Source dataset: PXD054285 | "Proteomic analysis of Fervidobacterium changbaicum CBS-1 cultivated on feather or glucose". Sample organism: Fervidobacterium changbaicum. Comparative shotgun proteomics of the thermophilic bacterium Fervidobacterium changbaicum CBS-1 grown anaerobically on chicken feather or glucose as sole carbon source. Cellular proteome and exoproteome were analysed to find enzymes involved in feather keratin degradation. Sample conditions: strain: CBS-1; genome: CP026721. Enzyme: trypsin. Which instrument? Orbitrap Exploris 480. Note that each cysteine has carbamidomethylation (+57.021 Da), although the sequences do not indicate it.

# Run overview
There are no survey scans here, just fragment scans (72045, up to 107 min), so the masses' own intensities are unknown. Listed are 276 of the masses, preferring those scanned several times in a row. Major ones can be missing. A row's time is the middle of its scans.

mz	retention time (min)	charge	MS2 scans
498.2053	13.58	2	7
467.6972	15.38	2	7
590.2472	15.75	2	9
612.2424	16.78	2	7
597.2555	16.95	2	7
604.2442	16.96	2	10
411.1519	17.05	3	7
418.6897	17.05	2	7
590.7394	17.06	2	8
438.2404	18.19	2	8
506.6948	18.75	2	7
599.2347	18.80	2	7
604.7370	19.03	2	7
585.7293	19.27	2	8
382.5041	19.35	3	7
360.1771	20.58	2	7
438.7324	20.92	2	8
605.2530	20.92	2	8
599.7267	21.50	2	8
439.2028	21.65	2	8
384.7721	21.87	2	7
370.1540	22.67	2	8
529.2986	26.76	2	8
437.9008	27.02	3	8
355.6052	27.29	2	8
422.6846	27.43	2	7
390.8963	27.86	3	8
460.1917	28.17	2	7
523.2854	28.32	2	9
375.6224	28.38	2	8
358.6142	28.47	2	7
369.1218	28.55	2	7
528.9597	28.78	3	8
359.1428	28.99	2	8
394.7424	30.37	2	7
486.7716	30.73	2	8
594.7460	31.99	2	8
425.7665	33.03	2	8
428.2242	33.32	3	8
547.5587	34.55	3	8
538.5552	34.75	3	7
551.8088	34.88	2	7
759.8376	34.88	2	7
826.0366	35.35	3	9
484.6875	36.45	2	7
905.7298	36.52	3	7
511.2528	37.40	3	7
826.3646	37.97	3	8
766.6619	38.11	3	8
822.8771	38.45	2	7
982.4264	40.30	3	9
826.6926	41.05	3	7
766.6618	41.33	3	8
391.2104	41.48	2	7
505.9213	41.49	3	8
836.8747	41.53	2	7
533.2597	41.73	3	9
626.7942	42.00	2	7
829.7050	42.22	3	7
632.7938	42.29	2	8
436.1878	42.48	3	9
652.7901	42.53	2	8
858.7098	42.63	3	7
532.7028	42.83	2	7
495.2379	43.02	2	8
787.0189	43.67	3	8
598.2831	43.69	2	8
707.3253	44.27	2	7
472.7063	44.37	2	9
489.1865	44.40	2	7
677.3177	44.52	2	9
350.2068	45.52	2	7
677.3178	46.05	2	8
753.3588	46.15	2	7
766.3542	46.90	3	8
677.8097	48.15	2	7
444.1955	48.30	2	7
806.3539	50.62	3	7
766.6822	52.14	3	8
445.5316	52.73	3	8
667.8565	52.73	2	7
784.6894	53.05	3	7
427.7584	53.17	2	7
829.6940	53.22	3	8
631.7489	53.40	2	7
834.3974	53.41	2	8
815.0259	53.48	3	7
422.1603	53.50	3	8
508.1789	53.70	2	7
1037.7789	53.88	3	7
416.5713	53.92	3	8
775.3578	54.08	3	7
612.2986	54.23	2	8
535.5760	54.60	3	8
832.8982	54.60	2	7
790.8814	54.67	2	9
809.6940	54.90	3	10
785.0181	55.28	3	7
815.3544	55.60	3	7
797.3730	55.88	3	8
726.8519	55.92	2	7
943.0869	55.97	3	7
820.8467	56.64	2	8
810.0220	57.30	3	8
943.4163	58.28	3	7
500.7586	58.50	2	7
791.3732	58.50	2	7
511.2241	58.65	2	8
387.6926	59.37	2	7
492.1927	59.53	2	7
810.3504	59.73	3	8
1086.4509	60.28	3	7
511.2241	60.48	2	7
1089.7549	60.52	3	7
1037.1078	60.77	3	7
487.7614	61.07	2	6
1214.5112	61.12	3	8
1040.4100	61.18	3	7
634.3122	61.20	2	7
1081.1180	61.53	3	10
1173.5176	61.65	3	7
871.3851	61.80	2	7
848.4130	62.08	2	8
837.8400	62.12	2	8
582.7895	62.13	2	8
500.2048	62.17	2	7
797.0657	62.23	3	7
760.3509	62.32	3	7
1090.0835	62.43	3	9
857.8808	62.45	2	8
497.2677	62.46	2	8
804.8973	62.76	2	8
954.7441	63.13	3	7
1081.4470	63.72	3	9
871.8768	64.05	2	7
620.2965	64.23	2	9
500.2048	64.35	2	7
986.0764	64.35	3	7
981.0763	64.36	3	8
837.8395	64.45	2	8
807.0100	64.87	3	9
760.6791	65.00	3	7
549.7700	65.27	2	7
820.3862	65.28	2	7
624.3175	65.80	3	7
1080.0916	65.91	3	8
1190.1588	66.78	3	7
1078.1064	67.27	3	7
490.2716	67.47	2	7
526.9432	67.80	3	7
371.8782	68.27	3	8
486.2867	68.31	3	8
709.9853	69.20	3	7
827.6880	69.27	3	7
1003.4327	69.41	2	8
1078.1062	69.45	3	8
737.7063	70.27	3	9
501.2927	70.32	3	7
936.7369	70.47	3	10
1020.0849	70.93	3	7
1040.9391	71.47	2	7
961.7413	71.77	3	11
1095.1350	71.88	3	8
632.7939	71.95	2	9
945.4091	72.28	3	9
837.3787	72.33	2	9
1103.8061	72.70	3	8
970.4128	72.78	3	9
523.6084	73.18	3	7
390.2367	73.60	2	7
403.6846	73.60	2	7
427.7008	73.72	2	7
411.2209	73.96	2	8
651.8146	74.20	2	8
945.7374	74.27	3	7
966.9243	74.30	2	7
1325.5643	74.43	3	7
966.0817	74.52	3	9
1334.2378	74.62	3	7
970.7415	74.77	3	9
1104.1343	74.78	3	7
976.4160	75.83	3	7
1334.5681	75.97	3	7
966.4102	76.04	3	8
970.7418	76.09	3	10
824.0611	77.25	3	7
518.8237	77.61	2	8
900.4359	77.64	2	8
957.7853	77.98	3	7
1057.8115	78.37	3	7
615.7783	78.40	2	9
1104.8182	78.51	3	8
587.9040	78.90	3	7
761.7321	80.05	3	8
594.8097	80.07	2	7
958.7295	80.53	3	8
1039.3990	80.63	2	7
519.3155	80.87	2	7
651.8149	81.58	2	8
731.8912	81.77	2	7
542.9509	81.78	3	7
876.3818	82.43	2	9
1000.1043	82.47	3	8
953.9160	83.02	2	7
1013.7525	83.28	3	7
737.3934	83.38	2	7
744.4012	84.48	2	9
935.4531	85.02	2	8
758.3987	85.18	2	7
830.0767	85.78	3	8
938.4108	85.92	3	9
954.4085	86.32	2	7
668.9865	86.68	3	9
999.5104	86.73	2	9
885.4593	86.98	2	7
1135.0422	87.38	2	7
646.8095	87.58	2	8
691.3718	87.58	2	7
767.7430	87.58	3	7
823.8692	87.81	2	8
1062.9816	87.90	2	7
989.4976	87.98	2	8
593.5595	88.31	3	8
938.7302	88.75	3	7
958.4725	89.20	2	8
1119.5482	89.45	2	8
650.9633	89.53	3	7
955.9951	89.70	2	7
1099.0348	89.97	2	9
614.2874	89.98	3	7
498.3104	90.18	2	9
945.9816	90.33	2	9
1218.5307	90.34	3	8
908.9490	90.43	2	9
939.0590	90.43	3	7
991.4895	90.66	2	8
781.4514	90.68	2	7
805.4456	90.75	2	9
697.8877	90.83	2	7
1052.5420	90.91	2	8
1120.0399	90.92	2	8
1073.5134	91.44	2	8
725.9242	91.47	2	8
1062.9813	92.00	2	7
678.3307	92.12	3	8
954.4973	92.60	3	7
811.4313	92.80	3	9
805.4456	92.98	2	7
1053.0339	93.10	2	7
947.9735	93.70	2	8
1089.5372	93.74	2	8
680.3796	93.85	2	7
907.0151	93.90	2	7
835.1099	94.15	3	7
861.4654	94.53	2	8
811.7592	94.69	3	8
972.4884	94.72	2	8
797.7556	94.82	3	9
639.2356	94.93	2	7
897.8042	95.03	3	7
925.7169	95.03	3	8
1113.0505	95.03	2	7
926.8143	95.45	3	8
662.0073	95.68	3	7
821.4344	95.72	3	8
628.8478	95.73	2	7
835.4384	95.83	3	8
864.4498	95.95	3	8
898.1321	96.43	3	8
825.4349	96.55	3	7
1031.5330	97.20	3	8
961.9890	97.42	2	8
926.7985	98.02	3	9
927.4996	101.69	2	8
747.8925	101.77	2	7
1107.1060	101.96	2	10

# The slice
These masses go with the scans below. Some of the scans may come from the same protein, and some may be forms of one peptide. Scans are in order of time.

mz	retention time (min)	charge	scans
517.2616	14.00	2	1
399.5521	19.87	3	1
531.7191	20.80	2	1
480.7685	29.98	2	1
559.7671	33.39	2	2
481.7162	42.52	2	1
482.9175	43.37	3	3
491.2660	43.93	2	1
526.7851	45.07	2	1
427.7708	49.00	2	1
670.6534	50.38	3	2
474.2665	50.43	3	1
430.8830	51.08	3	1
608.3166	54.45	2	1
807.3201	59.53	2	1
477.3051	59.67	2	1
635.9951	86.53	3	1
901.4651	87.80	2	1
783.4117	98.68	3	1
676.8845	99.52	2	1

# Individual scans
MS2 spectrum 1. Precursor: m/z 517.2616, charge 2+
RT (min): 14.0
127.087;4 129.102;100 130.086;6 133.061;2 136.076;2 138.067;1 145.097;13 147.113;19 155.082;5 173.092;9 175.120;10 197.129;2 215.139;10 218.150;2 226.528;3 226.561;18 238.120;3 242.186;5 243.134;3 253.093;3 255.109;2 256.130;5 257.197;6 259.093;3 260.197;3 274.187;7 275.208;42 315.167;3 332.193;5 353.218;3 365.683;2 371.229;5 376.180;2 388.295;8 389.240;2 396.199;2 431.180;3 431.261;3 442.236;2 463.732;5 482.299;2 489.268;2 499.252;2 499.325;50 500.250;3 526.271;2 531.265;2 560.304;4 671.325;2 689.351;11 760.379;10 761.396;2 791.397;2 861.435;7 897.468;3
Peaks accounted for: 147.113 (y1), 218.150 (y2), 332.193 (y3), 431.261 (y4), 560.304 (y5), 689.351 (y6), 760.379 (y7), 861.435 (y8), 173.092 (b2), 129.102 (y1-H2O), 130.086 (y1-NH3), 315.167 (y3-NH3), 155.082 (b2-H2O), 256.130 (b3-H2O), 145.097 (a2), 431.180 (int TAEE)
Candidates:
#1 ATTAEEVNAK: 99%

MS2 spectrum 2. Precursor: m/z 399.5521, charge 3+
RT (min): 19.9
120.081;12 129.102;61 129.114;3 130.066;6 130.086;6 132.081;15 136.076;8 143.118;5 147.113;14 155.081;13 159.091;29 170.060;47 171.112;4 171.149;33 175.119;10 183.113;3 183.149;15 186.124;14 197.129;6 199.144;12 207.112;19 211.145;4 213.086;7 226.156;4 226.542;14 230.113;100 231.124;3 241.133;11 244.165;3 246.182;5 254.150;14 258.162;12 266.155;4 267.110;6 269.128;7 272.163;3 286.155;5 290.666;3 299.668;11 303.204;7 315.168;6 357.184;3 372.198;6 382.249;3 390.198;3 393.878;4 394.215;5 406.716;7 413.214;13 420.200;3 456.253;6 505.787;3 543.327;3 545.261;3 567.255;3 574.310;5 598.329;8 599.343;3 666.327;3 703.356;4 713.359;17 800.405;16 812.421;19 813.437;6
Peaks accounted for: 147.113 (y1), 413.214 (y3), 207.112 (y3++), 598.329 (y5), 299.668 (y5++), 713.359 (y6), 357.184 (y6++), 812.421 (y7), 406.716 (y7++), 456.253 (y8++), 505.787 (y9++), 286.155 (b2), 129.102 (y1-H2O), 130.086 (y1-NH3), 130.066 (y2-NH3++), 290.666 (y5-H2O++), 258.162 (a2), 393.878 (precursor-NH3+++), 159.091 (imm. W), 394.215 (precursor-NH3+++ isotope)
Candidates:
#1 WVVVDGKHEK: 99%

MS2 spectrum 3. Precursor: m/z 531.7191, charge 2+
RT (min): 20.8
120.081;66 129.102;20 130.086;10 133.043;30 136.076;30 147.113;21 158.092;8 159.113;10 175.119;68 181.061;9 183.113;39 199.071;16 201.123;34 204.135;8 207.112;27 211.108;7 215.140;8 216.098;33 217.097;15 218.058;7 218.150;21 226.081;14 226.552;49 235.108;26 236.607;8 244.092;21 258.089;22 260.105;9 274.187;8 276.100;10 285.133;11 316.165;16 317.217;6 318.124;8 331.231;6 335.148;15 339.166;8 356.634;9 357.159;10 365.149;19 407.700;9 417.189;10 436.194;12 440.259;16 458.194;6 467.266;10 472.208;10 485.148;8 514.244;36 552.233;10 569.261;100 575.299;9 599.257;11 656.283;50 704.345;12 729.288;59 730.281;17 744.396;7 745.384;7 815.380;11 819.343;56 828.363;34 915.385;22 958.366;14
Peaks accounted for: 175.119 (y1), 335.148 (y2), 436.194 (y3), 599.257 (y4), 656.283 (y5), 819.343 (y6), 244.092 (b2), 158.092 (y1-NH3), 318.124 (y2-NH3), 226.081 (b2-H2O), 216.098 (a2), 133.043 (imm. C(cam)), 136.076 (imm. Y)
Candidates:
#1 NEYGYTCR: 99%

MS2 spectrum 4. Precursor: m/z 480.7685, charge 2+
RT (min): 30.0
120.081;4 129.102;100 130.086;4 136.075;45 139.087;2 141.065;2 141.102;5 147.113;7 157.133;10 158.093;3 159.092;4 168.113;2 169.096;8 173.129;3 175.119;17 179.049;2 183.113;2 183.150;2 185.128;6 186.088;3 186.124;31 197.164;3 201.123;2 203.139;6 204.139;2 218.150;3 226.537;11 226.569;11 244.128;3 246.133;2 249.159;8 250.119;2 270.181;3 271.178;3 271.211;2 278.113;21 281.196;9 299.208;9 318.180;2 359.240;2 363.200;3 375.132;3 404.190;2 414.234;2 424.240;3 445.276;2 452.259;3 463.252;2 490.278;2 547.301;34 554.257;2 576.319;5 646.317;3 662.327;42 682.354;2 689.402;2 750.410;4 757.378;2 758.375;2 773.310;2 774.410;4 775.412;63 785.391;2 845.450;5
Peaks accounted for: 175.119 (y1), 359.240 (y3), 490.278 (y4), 547.301 (y5), 662.327 (y6), 775.412 (y7), 452.259 (y8++), 186.124 (b2), 299.208 (b3), 414.234 (b4), 158.093 (y1-NH3), 271.178 (y2-NH3), 168.113 (b2-H2O), 169.096 (b2-NH3), 281.196 (b3-H2O), 271.211 (a3), 157.133 (int AL-CO), 185.128 (int AL), 375.132 (int DGMA)
Candidates:
#1 GKLDGMALR: 99%

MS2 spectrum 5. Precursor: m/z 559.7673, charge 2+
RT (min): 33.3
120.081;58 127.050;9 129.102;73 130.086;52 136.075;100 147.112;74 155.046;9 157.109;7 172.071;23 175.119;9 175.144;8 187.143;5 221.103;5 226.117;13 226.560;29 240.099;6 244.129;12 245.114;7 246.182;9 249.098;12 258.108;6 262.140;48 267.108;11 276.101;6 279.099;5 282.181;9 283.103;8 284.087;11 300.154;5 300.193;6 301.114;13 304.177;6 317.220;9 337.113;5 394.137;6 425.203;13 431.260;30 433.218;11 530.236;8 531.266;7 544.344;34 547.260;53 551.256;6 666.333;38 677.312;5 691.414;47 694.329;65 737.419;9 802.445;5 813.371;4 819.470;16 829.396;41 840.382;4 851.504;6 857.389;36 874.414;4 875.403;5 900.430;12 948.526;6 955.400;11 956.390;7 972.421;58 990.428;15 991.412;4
Peaks accounted for: 147.112 (y1), 262.140 (y2), 425.203 (y3), 304.177 (b2), 433.218 (b3), 547.260 (b4), 694.329 (b5), 857.389 (b6), 972.421 (b7), 129.102 (y1-H2O), 130.086 (y1-NH3), 244.129 (y2-H2O), 245.114 (y2-NH3), 530.236 (b4-NH3), 955.400 (b7-NH3), 666.333 (a5), 829.396 (a6), 551.256 (precursor-NH3++), 279.099 (int YD), 120.081 (imm. F), 136.075 (imm. Y)
Candidates:
#1 RFENFYDK: 99%

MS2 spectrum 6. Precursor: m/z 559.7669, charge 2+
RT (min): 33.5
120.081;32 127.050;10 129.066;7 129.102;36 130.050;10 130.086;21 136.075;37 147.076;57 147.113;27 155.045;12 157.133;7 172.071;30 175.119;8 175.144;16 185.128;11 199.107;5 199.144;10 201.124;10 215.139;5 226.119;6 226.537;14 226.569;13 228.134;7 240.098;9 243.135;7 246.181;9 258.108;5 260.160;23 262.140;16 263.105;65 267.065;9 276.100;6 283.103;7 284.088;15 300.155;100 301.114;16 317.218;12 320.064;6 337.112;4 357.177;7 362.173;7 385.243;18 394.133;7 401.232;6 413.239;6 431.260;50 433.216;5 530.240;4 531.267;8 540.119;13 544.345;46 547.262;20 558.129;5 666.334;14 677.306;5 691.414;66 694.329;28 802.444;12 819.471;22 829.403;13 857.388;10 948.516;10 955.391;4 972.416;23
Same precursor as scan 5 and at about the same time. Recurring here: that scan's b3, b4, b5, b6, b7, y1 and y2.
Peaks accounted for: 147.113 (y1), 262.140 (y2), 433.216 (b3), 547.262 (b4), 694.329 (b5), 857.388 (b6), 972.416 (b7), 129.102 (y1-H2O), 130.086 (y1-NH3), 530.240 (b4-NH3), 677.306 (b5-NH3), 955.391 (b7-NH3), 666.334 (a5), 120.081 (imm. F), 136.075 (imm. Y)
Candidates:
#1 RFENFYDK: 95%

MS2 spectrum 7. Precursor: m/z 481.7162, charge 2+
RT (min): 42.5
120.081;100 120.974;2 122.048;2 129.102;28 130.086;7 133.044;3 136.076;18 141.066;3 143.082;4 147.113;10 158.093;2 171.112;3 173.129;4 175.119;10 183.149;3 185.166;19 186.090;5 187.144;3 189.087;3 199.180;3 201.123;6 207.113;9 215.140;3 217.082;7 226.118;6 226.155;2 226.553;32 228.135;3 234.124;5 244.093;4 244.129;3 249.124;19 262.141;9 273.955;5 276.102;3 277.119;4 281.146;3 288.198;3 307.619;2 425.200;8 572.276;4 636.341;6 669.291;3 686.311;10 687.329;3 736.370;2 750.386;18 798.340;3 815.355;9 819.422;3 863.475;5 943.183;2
Relative to scan 6, this peptide measures about 156.10 Da lighter. Recurring here: scan 6's y1 and y2. Shifted by that mass: scan 6's b3 to 277.119 (b2 here).
Peaks accounted for: 147.113 (y1), 262.141 (y2), 425.200 (y3), 572.276 (y4), 686.311 (y5), 815.355 (y6), 277.119 (b2), 129.102 (y1-H2O), 130.086 (y1-NH3), 244.129 (y2-H2O), 669.291 (y5-NH3), 798.340 (y6-NH3), 249.124 (a2), 244.093 (int EN), 120.081 (imm. F), 136.076 (imm. Y)
Candidates:
#1 FENFYDK: 99%

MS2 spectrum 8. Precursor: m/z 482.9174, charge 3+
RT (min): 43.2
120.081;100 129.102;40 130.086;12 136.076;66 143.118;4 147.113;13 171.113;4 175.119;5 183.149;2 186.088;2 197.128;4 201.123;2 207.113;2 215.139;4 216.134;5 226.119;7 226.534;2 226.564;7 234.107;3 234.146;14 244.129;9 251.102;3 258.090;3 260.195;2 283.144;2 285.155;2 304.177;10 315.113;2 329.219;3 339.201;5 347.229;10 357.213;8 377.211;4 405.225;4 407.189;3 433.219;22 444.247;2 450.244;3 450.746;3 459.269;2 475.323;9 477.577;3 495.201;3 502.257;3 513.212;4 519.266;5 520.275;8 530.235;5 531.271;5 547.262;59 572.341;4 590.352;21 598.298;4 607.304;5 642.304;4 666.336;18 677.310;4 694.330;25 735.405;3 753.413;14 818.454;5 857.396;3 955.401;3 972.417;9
Against scan 5, this peptide measures about 328.21 Da heavier. The peaks in common include that scan's b2, b3, b4, b5, b6, b7 and y1. Shifted by that mass: that scan's y2 to 590.352 (y5 here), y3 to 753.413 (y6 here).
Peaks accounted for: 147.113 (y1), 234.146 (y2), 347.229 (y3), 475.323 (y4), 590.352 (y5), 753.413 (y6), 377.211 (y6++), 450.746 (y7++), 304.177 (b2), 433.219 (b3), 547.262 (b4), 694.330 (b5), 857.396 (b6), 972.417 (b7), 607.304 (b9++), 129.102 (y1-H2O), 130.086 (y1-NH3), 216.134 (y2-H2O), 329.219 (y3-H2O), 572.341 (y5-H2O), 735.405 (y6-H2O), 530.235 (b4-NH3), 677.310 (b5-NH3), 955.401 (b7-NH3), 598.298 (b9-H2O++), 642.304 (b10-NH3++), 405.225 (a3), 519.266 (a4), 666.336 (a5), 201.123 (int LS), 244.129 (int DK), 357.213 (int DKL), 407.189 (int YDK), 444.247 (int DKLS), 520.275 (int YDKL), 120.081 (imm. F), 136.076 (imm. Y)
Candidates:
#1 RFENFYDKLSK: 99%

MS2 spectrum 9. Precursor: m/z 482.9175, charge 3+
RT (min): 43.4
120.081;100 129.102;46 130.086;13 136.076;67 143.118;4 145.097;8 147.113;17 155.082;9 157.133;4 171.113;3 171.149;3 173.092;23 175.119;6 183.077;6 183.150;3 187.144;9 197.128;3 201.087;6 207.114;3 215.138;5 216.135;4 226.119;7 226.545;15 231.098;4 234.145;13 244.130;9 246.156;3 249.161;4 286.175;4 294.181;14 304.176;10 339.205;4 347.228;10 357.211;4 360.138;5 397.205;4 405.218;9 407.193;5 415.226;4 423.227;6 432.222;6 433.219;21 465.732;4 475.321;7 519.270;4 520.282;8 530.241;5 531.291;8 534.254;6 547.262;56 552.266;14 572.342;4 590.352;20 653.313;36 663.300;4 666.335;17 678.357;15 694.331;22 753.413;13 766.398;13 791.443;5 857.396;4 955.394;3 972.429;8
Same precursor as scan 8 and at about the same time. The peaks in common include that scan's b6, b7, y1, y2, y3, y4, y5 and y6.
Peaks accounted for: 147.113 (y1), 234.145 (y2), 347.228 (y3), 475.321 (y4), 590.352 (y5), 753.413 (y6), 304.176 (b2), 433.219 (b3), 547.262 (b4), 694.331 (b5), 857.396 (b6), 972.429 (b7), 129.102 (y1-H2O), 130.086 (y1-NH3), 216.135 (y2-H2O), 572.342 (y5-H2O), 530.241 (b4-NH3), 955.394 (b7-NH3), 405.218 (a3), 519.270 (a4), 666.335 (a5), 244.130 (int DK), 357.211 (int DKL), 407.193 (int YDK), 120.081 (imm. F), 136.076 (imm. Y)
Candidates:
#1 RFENFYDKLSK: 99%
Likely co-fragmented peptide: EALTEEFK (2+), giving 201.087 (b2), 294.181 (y2), 423.227 (y3), 552.266 (y4), 653.313 (y5), 766.398 (y6)

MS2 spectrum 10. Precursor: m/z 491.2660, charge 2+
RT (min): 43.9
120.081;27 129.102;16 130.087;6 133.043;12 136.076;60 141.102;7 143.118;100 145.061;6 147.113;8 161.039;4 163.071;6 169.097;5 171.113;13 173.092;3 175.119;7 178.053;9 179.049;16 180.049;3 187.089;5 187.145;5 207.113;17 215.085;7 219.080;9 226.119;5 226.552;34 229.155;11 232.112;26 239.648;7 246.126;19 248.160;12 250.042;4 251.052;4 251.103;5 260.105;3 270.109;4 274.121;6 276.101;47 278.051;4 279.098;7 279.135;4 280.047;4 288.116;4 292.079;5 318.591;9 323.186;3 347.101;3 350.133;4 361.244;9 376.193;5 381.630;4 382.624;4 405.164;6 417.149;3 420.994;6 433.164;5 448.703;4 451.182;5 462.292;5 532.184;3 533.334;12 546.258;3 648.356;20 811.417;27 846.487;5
Peaks accounted for: 147.113 (y1), 248.160 (y2), 361.244 (y3), 462.292 (y4), 533.334 (y5), 648.356 (y6), 811.417 (y7), 171.113 (b2), 129.102 (y1-H2O), 130.087 (y1-NH3), 143.118 (a2), 270.109 (int DAT-H2O), 288.116 (int DAT), 350.133 (int YDA), 451.182 (int YDAT), 136.076 (imm. Y)
Candidates:
#1 GIYDATLTK: 99%

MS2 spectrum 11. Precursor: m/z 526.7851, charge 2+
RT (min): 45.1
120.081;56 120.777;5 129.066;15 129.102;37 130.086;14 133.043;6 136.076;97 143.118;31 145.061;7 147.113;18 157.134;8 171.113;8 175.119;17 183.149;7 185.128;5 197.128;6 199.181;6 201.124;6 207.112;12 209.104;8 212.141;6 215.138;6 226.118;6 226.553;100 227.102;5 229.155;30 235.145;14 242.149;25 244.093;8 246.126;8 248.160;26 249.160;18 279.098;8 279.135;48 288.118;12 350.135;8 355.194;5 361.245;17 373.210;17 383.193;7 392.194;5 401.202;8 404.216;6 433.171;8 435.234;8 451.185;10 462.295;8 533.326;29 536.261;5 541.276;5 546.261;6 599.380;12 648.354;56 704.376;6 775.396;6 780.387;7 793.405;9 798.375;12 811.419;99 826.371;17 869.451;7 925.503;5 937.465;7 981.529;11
Against scan 10, the neutral mass is about 71.04 Da heavier. The peaks in common include that scan's y1, y2, y3, y4, y5, y6 and y7. Moved by the same mass: scan 10's b2 to 242.149 (b3 here).
Peaks accounted for: 147.113 (y1), 248.160 (y2), 361.245 (y3), 462.295 (y4), 533.326 (y5), 648.354 (y6), 811.419 (y7), 981.529 (y9), 129.066 (b2), 242.149 (b3), 129.102 (y1-H2O), 130.086 (y1-NH3), 793.405 (y7-H2O), 288.118 (int DAT), 350.135 (int YDA), 401.202 (int DATL), 451.185 (int YDAT), 136.076 (imm. Y)
Candidates:
#1 AGIYDATLTK: 99%

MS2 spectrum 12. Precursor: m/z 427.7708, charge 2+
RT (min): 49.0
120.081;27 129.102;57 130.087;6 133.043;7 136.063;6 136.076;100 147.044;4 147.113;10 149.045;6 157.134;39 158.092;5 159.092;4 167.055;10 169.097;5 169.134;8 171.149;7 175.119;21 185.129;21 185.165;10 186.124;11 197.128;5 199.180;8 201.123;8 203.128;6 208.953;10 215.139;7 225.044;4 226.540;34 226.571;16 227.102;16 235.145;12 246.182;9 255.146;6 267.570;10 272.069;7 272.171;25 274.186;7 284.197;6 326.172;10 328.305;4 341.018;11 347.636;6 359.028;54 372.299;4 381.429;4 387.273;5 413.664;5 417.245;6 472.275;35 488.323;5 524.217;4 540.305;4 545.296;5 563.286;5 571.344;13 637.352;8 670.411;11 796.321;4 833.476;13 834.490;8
Peaks accounted for: 147.113 (y1), 246.182 (y2), 472.275 (y4), 571.344 (y5), 670.411 (y6), 185.129 (b2), 284.197 (b3), 129.102 (y1-H2O), 130.087 (y1-NH3), 157.134 (a2)
Candidates:
#1 ALVVPEVK: 98%

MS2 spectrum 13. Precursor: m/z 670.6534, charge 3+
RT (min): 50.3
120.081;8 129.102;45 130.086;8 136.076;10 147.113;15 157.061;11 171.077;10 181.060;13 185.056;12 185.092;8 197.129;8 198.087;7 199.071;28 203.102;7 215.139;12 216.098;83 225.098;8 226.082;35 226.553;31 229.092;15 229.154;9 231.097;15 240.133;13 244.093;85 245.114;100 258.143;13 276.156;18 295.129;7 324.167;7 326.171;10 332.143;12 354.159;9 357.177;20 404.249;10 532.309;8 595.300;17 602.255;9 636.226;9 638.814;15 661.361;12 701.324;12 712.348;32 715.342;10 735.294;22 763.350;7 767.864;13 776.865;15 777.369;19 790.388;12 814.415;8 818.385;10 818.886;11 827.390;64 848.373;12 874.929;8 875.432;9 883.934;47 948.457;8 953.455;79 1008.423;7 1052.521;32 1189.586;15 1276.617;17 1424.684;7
Peaks accounted for: 147.113 (y1), 276.156 (y2), 404.249 (y3), 532.309 (y4), 790.388 (y6), 953.455 (y7), 1052.521 (y8), 1189.586 (y9), 595.300 (y9++), 1276.617 (y10), 638.814 (y10++), 712.348 (y11++), 776.865 (y12++), 827.390 (y13++), 883.934 (y14++), 948.457 (y15++), 244.093 (b2), 357.177 (b3), 129.102 (y1-H2O), 130.086 (y1-NH3), 258.143 (y2-H2O), 767.864 (y12-H2O++), 818.385 (y13-H2O++), 818.886 (y13-NH3++), 874.929 (y14-H2O++), 226.082 (b2-H2O), 216.098 (a2), 197.129 (int LT-H2O), 203.102 (int TE-CO), 215.139 (int LT), 225.098 (int SH), 231.097 (int TE), 324.167 (int SHV), 120.081 (imm. F), 136.076 (imm. Y), 777.369 (y12++ isotope), 875.432 (y14-H2O++ isotope)
Candidates:
#1 NELTEFSHVYEEQKEK: 99%

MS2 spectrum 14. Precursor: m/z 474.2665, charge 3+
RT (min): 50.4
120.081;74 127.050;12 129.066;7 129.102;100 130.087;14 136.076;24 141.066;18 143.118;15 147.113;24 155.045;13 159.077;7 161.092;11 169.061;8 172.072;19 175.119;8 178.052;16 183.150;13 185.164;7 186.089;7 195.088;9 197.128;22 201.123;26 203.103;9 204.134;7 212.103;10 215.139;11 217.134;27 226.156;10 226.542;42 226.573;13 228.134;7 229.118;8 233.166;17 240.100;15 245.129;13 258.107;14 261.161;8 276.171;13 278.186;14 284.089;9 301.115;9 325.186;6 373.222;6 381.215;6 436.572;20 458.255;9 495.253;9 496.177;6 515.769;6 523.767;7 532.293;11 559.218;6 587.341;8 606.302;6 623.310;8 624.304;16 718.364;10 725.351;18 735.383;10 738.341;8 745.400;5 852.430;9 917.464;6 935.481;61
Peaks accounted for: 147.113 (y1), 381.215 (y3), 495.253 (y4), 624.304 (y5), 725.351 (y6), 935.481 (y8), 532.293 (y9++), 436.572 (y11+++), 129.102 (y1-H2O), 130.087 (y1-NH3), 201.123 (y2-NH3), 917.464 (y8-H2O), 183.150 (a2), 373.222 (int PFK), 120.081 (imm. F), 136.076 (imm. Y)
Candidates:
#1 LPFKPITENYAK: 99%

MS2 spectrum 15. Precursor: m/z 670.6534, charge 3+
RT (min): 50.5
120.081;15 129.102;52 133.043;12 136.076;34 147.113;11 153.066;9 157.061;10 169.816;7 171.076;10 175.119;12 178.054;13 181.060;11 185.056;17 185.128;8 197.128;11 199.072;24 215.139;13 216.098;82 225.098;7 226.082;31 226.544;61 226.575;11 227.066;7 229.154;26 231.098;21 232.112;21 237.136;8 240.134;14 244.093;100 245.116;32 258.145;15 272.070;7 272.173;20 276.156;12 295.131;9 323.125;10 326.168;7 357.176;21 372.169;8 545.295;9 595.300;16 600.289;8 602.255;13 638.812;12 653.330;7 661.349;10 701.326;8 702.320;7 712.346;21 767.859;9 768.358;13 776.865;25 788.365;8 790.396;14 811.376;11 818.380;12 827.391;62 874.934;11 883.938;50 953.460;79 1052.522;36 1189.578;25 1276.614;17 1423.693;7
The same precursor as scan 13 and at about the same time. Shared peaks include scan 13's y9, y9++, y10, y10++, y11++, y12++, y13++ and y14++.
Peaks accounted for: 147.113 (y1), 276.156 (y2), 661.349 (y5), 790.396 (y6), 953.460 (y7), 1052.522 (y8), 1189.578 (y9), 595.300 (y9++), 1276.614 (y10), 638.812 (y10++), 1423.693 (y11), 712.346 (y11++), 776.865 (y12++), 827.391 (y13++), 883.938 (y14++), 244.093 (b2), 357.176 (b3), 129.102 (y1-H2O), 258.145 (y2-H2O), 767.859 (y12-H2O++), 768.358 (y12-NH3++), 818.380 (y13-H2O++), 874.934 (y14-H2O++), 226.082 (b2-H2O), 227.066 (b2-NH3), 216.098 (a2), 197.128 (int LT-H2O), 215.139 (int LT), 225.098 (int SH), 231.098 (int TE), 237.136 (int HV), 372.169 (int FSH), 120.081 (imm. F), 136.076 (imm. Y)
Candidates:
#1 NELTEFSHVYEEQKEK: 99%

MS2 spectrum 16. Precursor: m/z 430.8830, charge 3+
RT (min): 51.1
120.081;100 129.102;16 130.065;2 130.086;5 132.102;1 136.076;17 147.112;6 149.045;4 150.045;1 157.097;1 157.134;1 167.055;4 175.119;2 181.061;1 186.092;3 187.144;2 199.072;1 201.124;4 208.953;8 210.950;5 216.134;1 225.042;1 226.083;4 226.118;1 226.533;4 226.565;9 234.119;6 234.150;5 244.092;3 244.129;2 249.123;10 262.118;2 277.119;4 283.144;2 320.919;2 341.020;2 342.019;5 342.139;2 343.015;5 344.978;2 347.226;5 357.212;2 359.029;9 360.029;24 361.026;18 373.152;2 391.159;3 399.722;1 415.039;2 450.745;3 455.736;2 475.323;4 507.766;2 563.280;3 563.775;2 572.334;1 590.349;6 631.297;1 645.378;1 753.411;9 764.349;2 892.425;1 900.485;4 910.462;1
Against scan 8, the neutral mass is about 156.10 Da lighter. Recurring here: that scan's y1, y3, y4, y5, y6 and y7++. Shifted by that mass: scan 8's b3 to 277.119 (b2 here), b4 to 391.159 (b3 here).
Peaks accounted for: 147.112 (y1), 347.226 (y3), 475.323 (y4), 590.349 (y5), 753.411 (y6), 900.485 (y7), 450.745 (y7++), 507.766 (y8++), 277.119 (b2), 391.159 (b3), 129.102 (y1-H2O), 130.086 (y1-NH3), 216.134 (y2-H2O), 572.334 (y5-H2O), 563.280 (y9-H2O++), 373.152 (b3-H2O), 249.123 (a2), 201.124 (int LS), 226.083 (int EN-H2O), 244.092 (int EN), 244.129 (int DK), 262.118 (int NF), 357.212 (int DKL), 120.081 (imm. F), 136.076 (imm. Y)
Candidates:
#1 FENFYDKLSK: 99%

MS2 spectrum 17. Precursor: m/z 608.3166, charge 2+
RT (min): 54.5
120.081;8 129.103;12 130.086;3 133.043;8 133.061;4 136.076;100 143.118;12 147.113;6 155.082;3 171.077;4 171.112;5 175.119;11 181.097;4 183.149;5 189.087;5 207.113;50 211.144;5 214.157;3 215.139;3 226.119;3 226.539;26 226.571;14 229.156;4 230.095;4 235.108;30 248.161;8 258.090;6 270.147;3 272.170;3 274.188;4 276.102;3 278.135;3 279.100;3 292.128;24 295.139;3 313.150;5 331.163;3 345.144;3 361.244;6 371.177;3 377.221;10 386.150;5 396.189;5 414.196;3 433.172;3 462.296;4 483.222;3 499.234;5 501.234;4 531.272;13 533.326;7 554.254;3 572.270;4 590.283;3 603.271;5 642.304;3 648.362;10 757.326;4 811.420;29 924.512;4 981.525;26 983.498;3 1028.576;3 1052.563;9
Compared with scan 11, this peptide measures about 163.06 Da heavier. Shared peaks include scan 11's y1, y2, y3, y4, y5, y6, y7 and y9. Shifted by that mass: scan 11's b2 to 292.128 (b3 here).
Peaks accounted for: 147.113 (y1), 248.161 (y2), 361.244 (y3), 462.296 (y4), 533.326 (y5), 648.362 (y6), 811.420 (y7), 924.512 (y8), 981.525 (y9), 1052.563 (y10), 235.108 (b2), 292.128 (b3), 129.103 (y1-H2O), 130.086 (y1-NH3), 207.113 (a2), 143.118 (int GI-CO), 171.112 (int GI), 215.139 (int TL), 279.100 (int YD), 136.076 (imm. Y)
Candidates:
#1 YAGIYDATLTK: 99%

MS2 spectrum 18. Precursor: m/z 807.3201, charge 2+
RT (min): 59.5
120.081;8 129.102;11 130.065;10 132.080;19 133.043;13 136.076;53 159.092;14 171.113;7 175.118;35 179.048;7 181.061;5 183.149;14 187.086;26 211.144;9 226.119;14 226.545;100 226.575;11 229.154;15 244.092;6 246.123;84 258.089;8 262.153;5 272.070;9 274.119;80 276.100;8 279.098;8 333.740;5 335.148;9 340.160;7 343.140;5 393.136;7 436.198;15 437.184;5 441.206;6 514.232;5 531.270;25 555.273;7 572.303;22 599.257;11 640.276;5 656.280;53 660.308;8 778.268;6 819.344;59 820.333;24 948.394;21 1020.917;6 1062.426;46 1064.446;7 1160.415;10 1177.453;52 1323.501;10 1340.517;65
Relative to scan 3, this peptide measures about 551.20 Da heavier. Shared peaks include that scan's y1, y2, y3, y4, y5 and y6.
Peaks accounted for: 175.118 (y1), 335.148 (y2), 436.198 (y3), 599.257 (y4), 656.280 (y5), 819.344 (y6), 948.394 (y7), 1062.426 (y8), 1177.453 (y9), 1340.517 (y10), 274.119 (b2), 437.184 (b3), 1323.501 (y10-NH3), 778.268 (b6-NH3), 1160.415 (b9-H2O), 246.123 (a2), 244.092 (int NE), 279.098 (int YD), 393.136 (int YDN), 133.043 (imm. C(cam)), 136.076 (imm. Y), 159.092 (imm. W)
Candidates:
#1 SWYDNEYGYTCR: 99%

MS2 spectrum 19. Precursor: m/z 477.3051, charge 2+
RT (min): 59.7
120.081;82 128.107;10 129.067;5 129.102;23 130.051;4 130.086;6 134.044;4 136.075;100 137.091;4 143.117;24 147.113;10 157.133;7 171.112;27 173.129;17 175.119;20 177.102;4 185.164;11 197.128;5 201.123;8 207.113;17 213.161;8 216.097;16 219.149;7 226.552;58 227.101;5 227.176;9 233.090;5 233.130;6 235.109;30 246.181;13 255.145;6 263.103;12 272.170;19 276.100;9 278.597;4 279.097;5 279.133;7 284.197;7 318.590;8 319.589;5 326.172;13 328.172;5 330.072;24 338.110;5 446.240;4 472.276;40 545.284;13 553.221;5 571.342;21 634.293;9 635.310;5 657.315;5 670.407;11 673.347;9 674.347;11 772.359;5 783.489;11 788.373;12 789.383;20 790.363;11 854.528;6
Relative to scan 12, this peptide measures about 99.07 Da heavier. Shared peaks include scan 12's y1, y2, y4, y5 and y6. Shifted by that mass: that scan's b2 to 284.197 (b3 here).
Peaks accounted for: 147.113 (y1), 246.181 (y2), 472.276 (y4), 571.342 (y5), 670.407 (y6), 783.489 (y7), 854.528 (y8), 171.112 (b2), 284.197 (b3), 129.102 (y1-H2O), 130.086 (y1-NH3), 143.117 (a2), 326.172 (int VPE)
Candidates:
#1 VALVVPEVK: 99%

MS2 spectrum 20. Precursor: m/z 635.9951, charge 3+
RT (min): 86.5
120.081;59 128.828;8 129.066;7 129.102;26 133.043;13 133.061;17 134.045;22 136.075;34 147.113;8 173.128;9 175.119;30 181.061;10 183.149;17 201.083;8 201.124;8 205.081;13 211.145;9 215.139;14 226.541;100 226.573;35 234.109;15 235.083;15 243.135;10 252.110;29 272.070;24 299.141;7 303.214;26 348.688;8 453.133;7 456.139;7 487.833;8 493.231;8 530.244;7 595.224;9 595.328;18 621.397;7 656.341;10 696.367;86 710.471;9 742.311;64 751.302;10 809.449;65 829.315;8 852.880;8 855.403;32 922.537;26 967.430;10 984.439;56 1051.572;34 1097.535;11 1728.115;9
Peaks accounted for: 175.119 (y1), 303.214 (y2), 595.328 (y4), 696.367 (y5), 348.688 (y5++), 809.449 (y6), 922.537 (y7), 1051.572 (y8), 252.110 (b2), 742.311 (b6), 855.403 (b7), 984.439 (b8), 1097.535 (b9), 656.341 (b11++), 235.083 (b2-NH3), 967.430 (b8-NH3), 215.139 (int LT), 243.135 (int LE), 120.081 (imm. F), 136.075 (imm. Y)
Candidates:
#1 NHIDDFLEILTYEKR: 99%

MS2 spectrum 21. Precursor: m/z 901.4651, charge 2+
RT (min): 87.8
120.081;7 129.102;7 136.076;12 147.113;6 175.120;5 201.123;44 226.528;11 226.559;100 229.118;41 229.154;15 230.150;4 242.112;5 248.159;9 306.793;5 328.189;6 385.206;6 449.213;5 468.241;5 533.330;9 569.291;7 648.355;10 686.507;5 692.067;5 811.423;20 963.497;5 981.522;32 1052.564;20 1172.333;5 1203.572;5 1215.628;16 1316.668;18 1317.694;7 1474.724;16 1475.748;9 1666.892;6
Compared with scan 17, the neutral mass is about 586.30 Da heavier. The peaks in common include that scan's y1, y2, y5, y6, y7, y9 and y10.
Peaks accounted for: 147.113 (y1), 248.159 (y2), 533.330 (y5), 648.355 (y6), 811.423 (y7), 981.522 (y9), 1052.564 (y10), 1215.628 (y11), 1316.668 (y12), 1474.724 (y14), 229.118 (b2), 328.189 (b3), 385.206 (b4), 129.102 (y1-H2O), 230.150 (y2-H2O), 963.497 (y9-H2O), 468.241 (b5-H2O), 569.291 (b6-H2O), 201.123 (a2), 136.076 (imm. Y)
Candidates:
#1 DIVGTTYAGIYDATLTK: 99%

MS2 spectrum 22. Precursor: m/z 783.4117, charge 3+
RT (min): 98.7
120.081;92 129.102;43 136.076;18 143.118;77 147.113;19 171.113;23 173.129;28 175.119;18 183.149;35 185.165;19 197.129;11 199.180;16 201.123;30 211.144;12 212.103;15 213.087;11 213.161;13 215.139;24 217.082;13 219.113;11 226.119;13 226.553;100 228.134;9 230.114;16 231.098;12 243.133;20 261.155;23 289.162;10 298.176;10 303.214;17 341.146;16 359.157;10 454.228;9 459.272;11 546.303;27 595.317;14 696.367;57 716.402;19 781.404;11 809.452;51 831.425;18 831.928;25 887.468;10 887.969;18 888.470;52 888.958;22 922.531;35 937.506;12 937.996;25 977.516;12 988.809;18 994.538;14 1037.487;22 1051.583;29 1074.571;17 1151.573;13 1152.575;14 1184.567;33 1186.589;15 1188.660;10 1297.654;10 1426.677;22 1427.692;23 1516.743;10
Relative to scan 20, the neutral mass is about 442.25 Da heavier. The peaks in common include that scan's y1, y2, y4, y5, y6, y7 and y8. Shifted by that mass: that scan's b6 to 1184.567 (b10 here), b7 to 1297.654 (b11 here), b8 to 1426.677 (b12 here).
Peaks accounted for: 175.119 (y1), 303.214 (y2), 595.317 (y4), 696.367 (y5), 809.452 (y6), 922.531 (y7), 1051.583 (y8), 1074.571 (y17++), 201.123 (b2), 1037.487 (b9), 1184.567 (b10), 1297.654 (b11), 1426.677 (b12), 289.162 (y4-H2O++), 887.468 (y14-H2O++), 887.969 (y14-NH3++), 173.129 (a2), 120.081 (imm. F), 136.076 (imm. Y), 1427.692 (b12 isotope)
Candidates:
#1 SLIENHIDDFLEILTYEKR: 99%

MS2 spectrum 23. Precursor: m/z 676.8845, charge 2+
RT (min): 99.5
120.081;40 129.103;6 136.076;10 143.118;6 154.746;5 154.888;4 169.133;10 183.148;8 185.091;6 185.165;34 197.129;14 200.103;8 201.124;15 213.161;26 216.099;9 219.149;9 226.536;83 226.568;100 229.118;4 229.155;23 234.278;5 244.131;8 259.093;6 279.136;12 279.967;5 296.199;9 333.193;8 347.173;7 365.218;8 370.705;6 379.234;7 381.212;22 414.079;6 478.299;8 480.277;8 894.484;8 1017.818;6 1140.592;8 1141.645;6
Peaks accounted for: 333.193 (y2), 894.484 (y7), 1140.592 (y9), 213.161 (b2), 129.103 (y1-H2O), 185.165 (a2), 120.081 (imm. F)
Candidates:
#1 VIVFDVFSLWK: 40%
#2 other: 60%

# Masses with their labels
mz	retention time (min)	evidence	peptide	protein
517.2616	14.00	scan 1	ATTAEEVNAK	gap
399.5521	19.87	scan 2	WVVVDGKHEK	Diguanylate cyclase (A0ABX5QQU9)
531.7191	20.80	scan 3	NEYGYTCR	gap
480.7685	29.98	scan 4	GKLDGMALR	gap
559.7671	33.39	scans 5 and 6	RFENFYDK	Diguanylate cyclase (A0ABX5QQU9)
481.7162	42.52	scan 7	FENFYDK	Diguanylate cyclase (A0ABX5QQU9)
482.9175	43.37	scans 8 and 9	RFENFYDKLSK	Diguanylate cyclase (A0ABX5QQU9)
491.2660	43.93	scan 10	GIYDATLTK	gap
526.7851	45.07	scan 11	AGIYDATLTK	gap
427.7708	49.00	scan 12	ALVVPEVK	gap
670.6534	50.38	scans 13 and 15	NELTEFSHVYEEQKEK	Diguanylate cyclase (A0ABX5QQU9)
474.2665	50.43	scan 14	LPFKPITENYAK	Diguanylate cyclase (A0ABX5QQU9)
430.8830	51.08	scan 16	FENFYDKLSK	Diguanylate cyclase (A0ABX5QQU9)
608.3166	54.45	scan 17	YAGIYDATLTK	gap
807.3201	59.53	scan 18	SWYDNEYGYTCR	gap
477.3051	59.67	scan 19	VALVVPEVK	gap
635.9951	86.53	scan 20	NHIDDFLEILTYEKR	Diguanylate cyclase (A0ABX5QQU9)
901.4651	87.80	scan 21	DIVGTTYAGIYDATLTK	gap
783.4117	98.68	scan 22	SLIENHIDDFLEILTYEKR	Diguanylate cyclase (A0ABX5QQU9)
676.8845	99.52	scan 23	VIVFDVFSLWK (only a guess)	Diguanylate cyclase (A0ABX5QQU9), if the peptide is right

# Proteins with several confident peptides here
- Scans 1, 3, 4, 10, 11, 12, 17, 18, 19 and 21: 10 peptides of Glyceraldehyde-3-phosphate dehydrogenase (gap, A0ABX5QUE6). These scans cover residues 214-231, 249-258, 282-298 and 309-320 of its 332 residues.
- Scans 2, 5, 6, 7, 8, 9, 13, 14, 15, 16, 20 and 22: 9 peptides of Diguanylate cyclase (CBS1_03215, A0ABX5QQU9). These scans cover residues 3-21, 30-52, 56-71 and 107-116 of its 774 residues. Scan 23 may belong here too.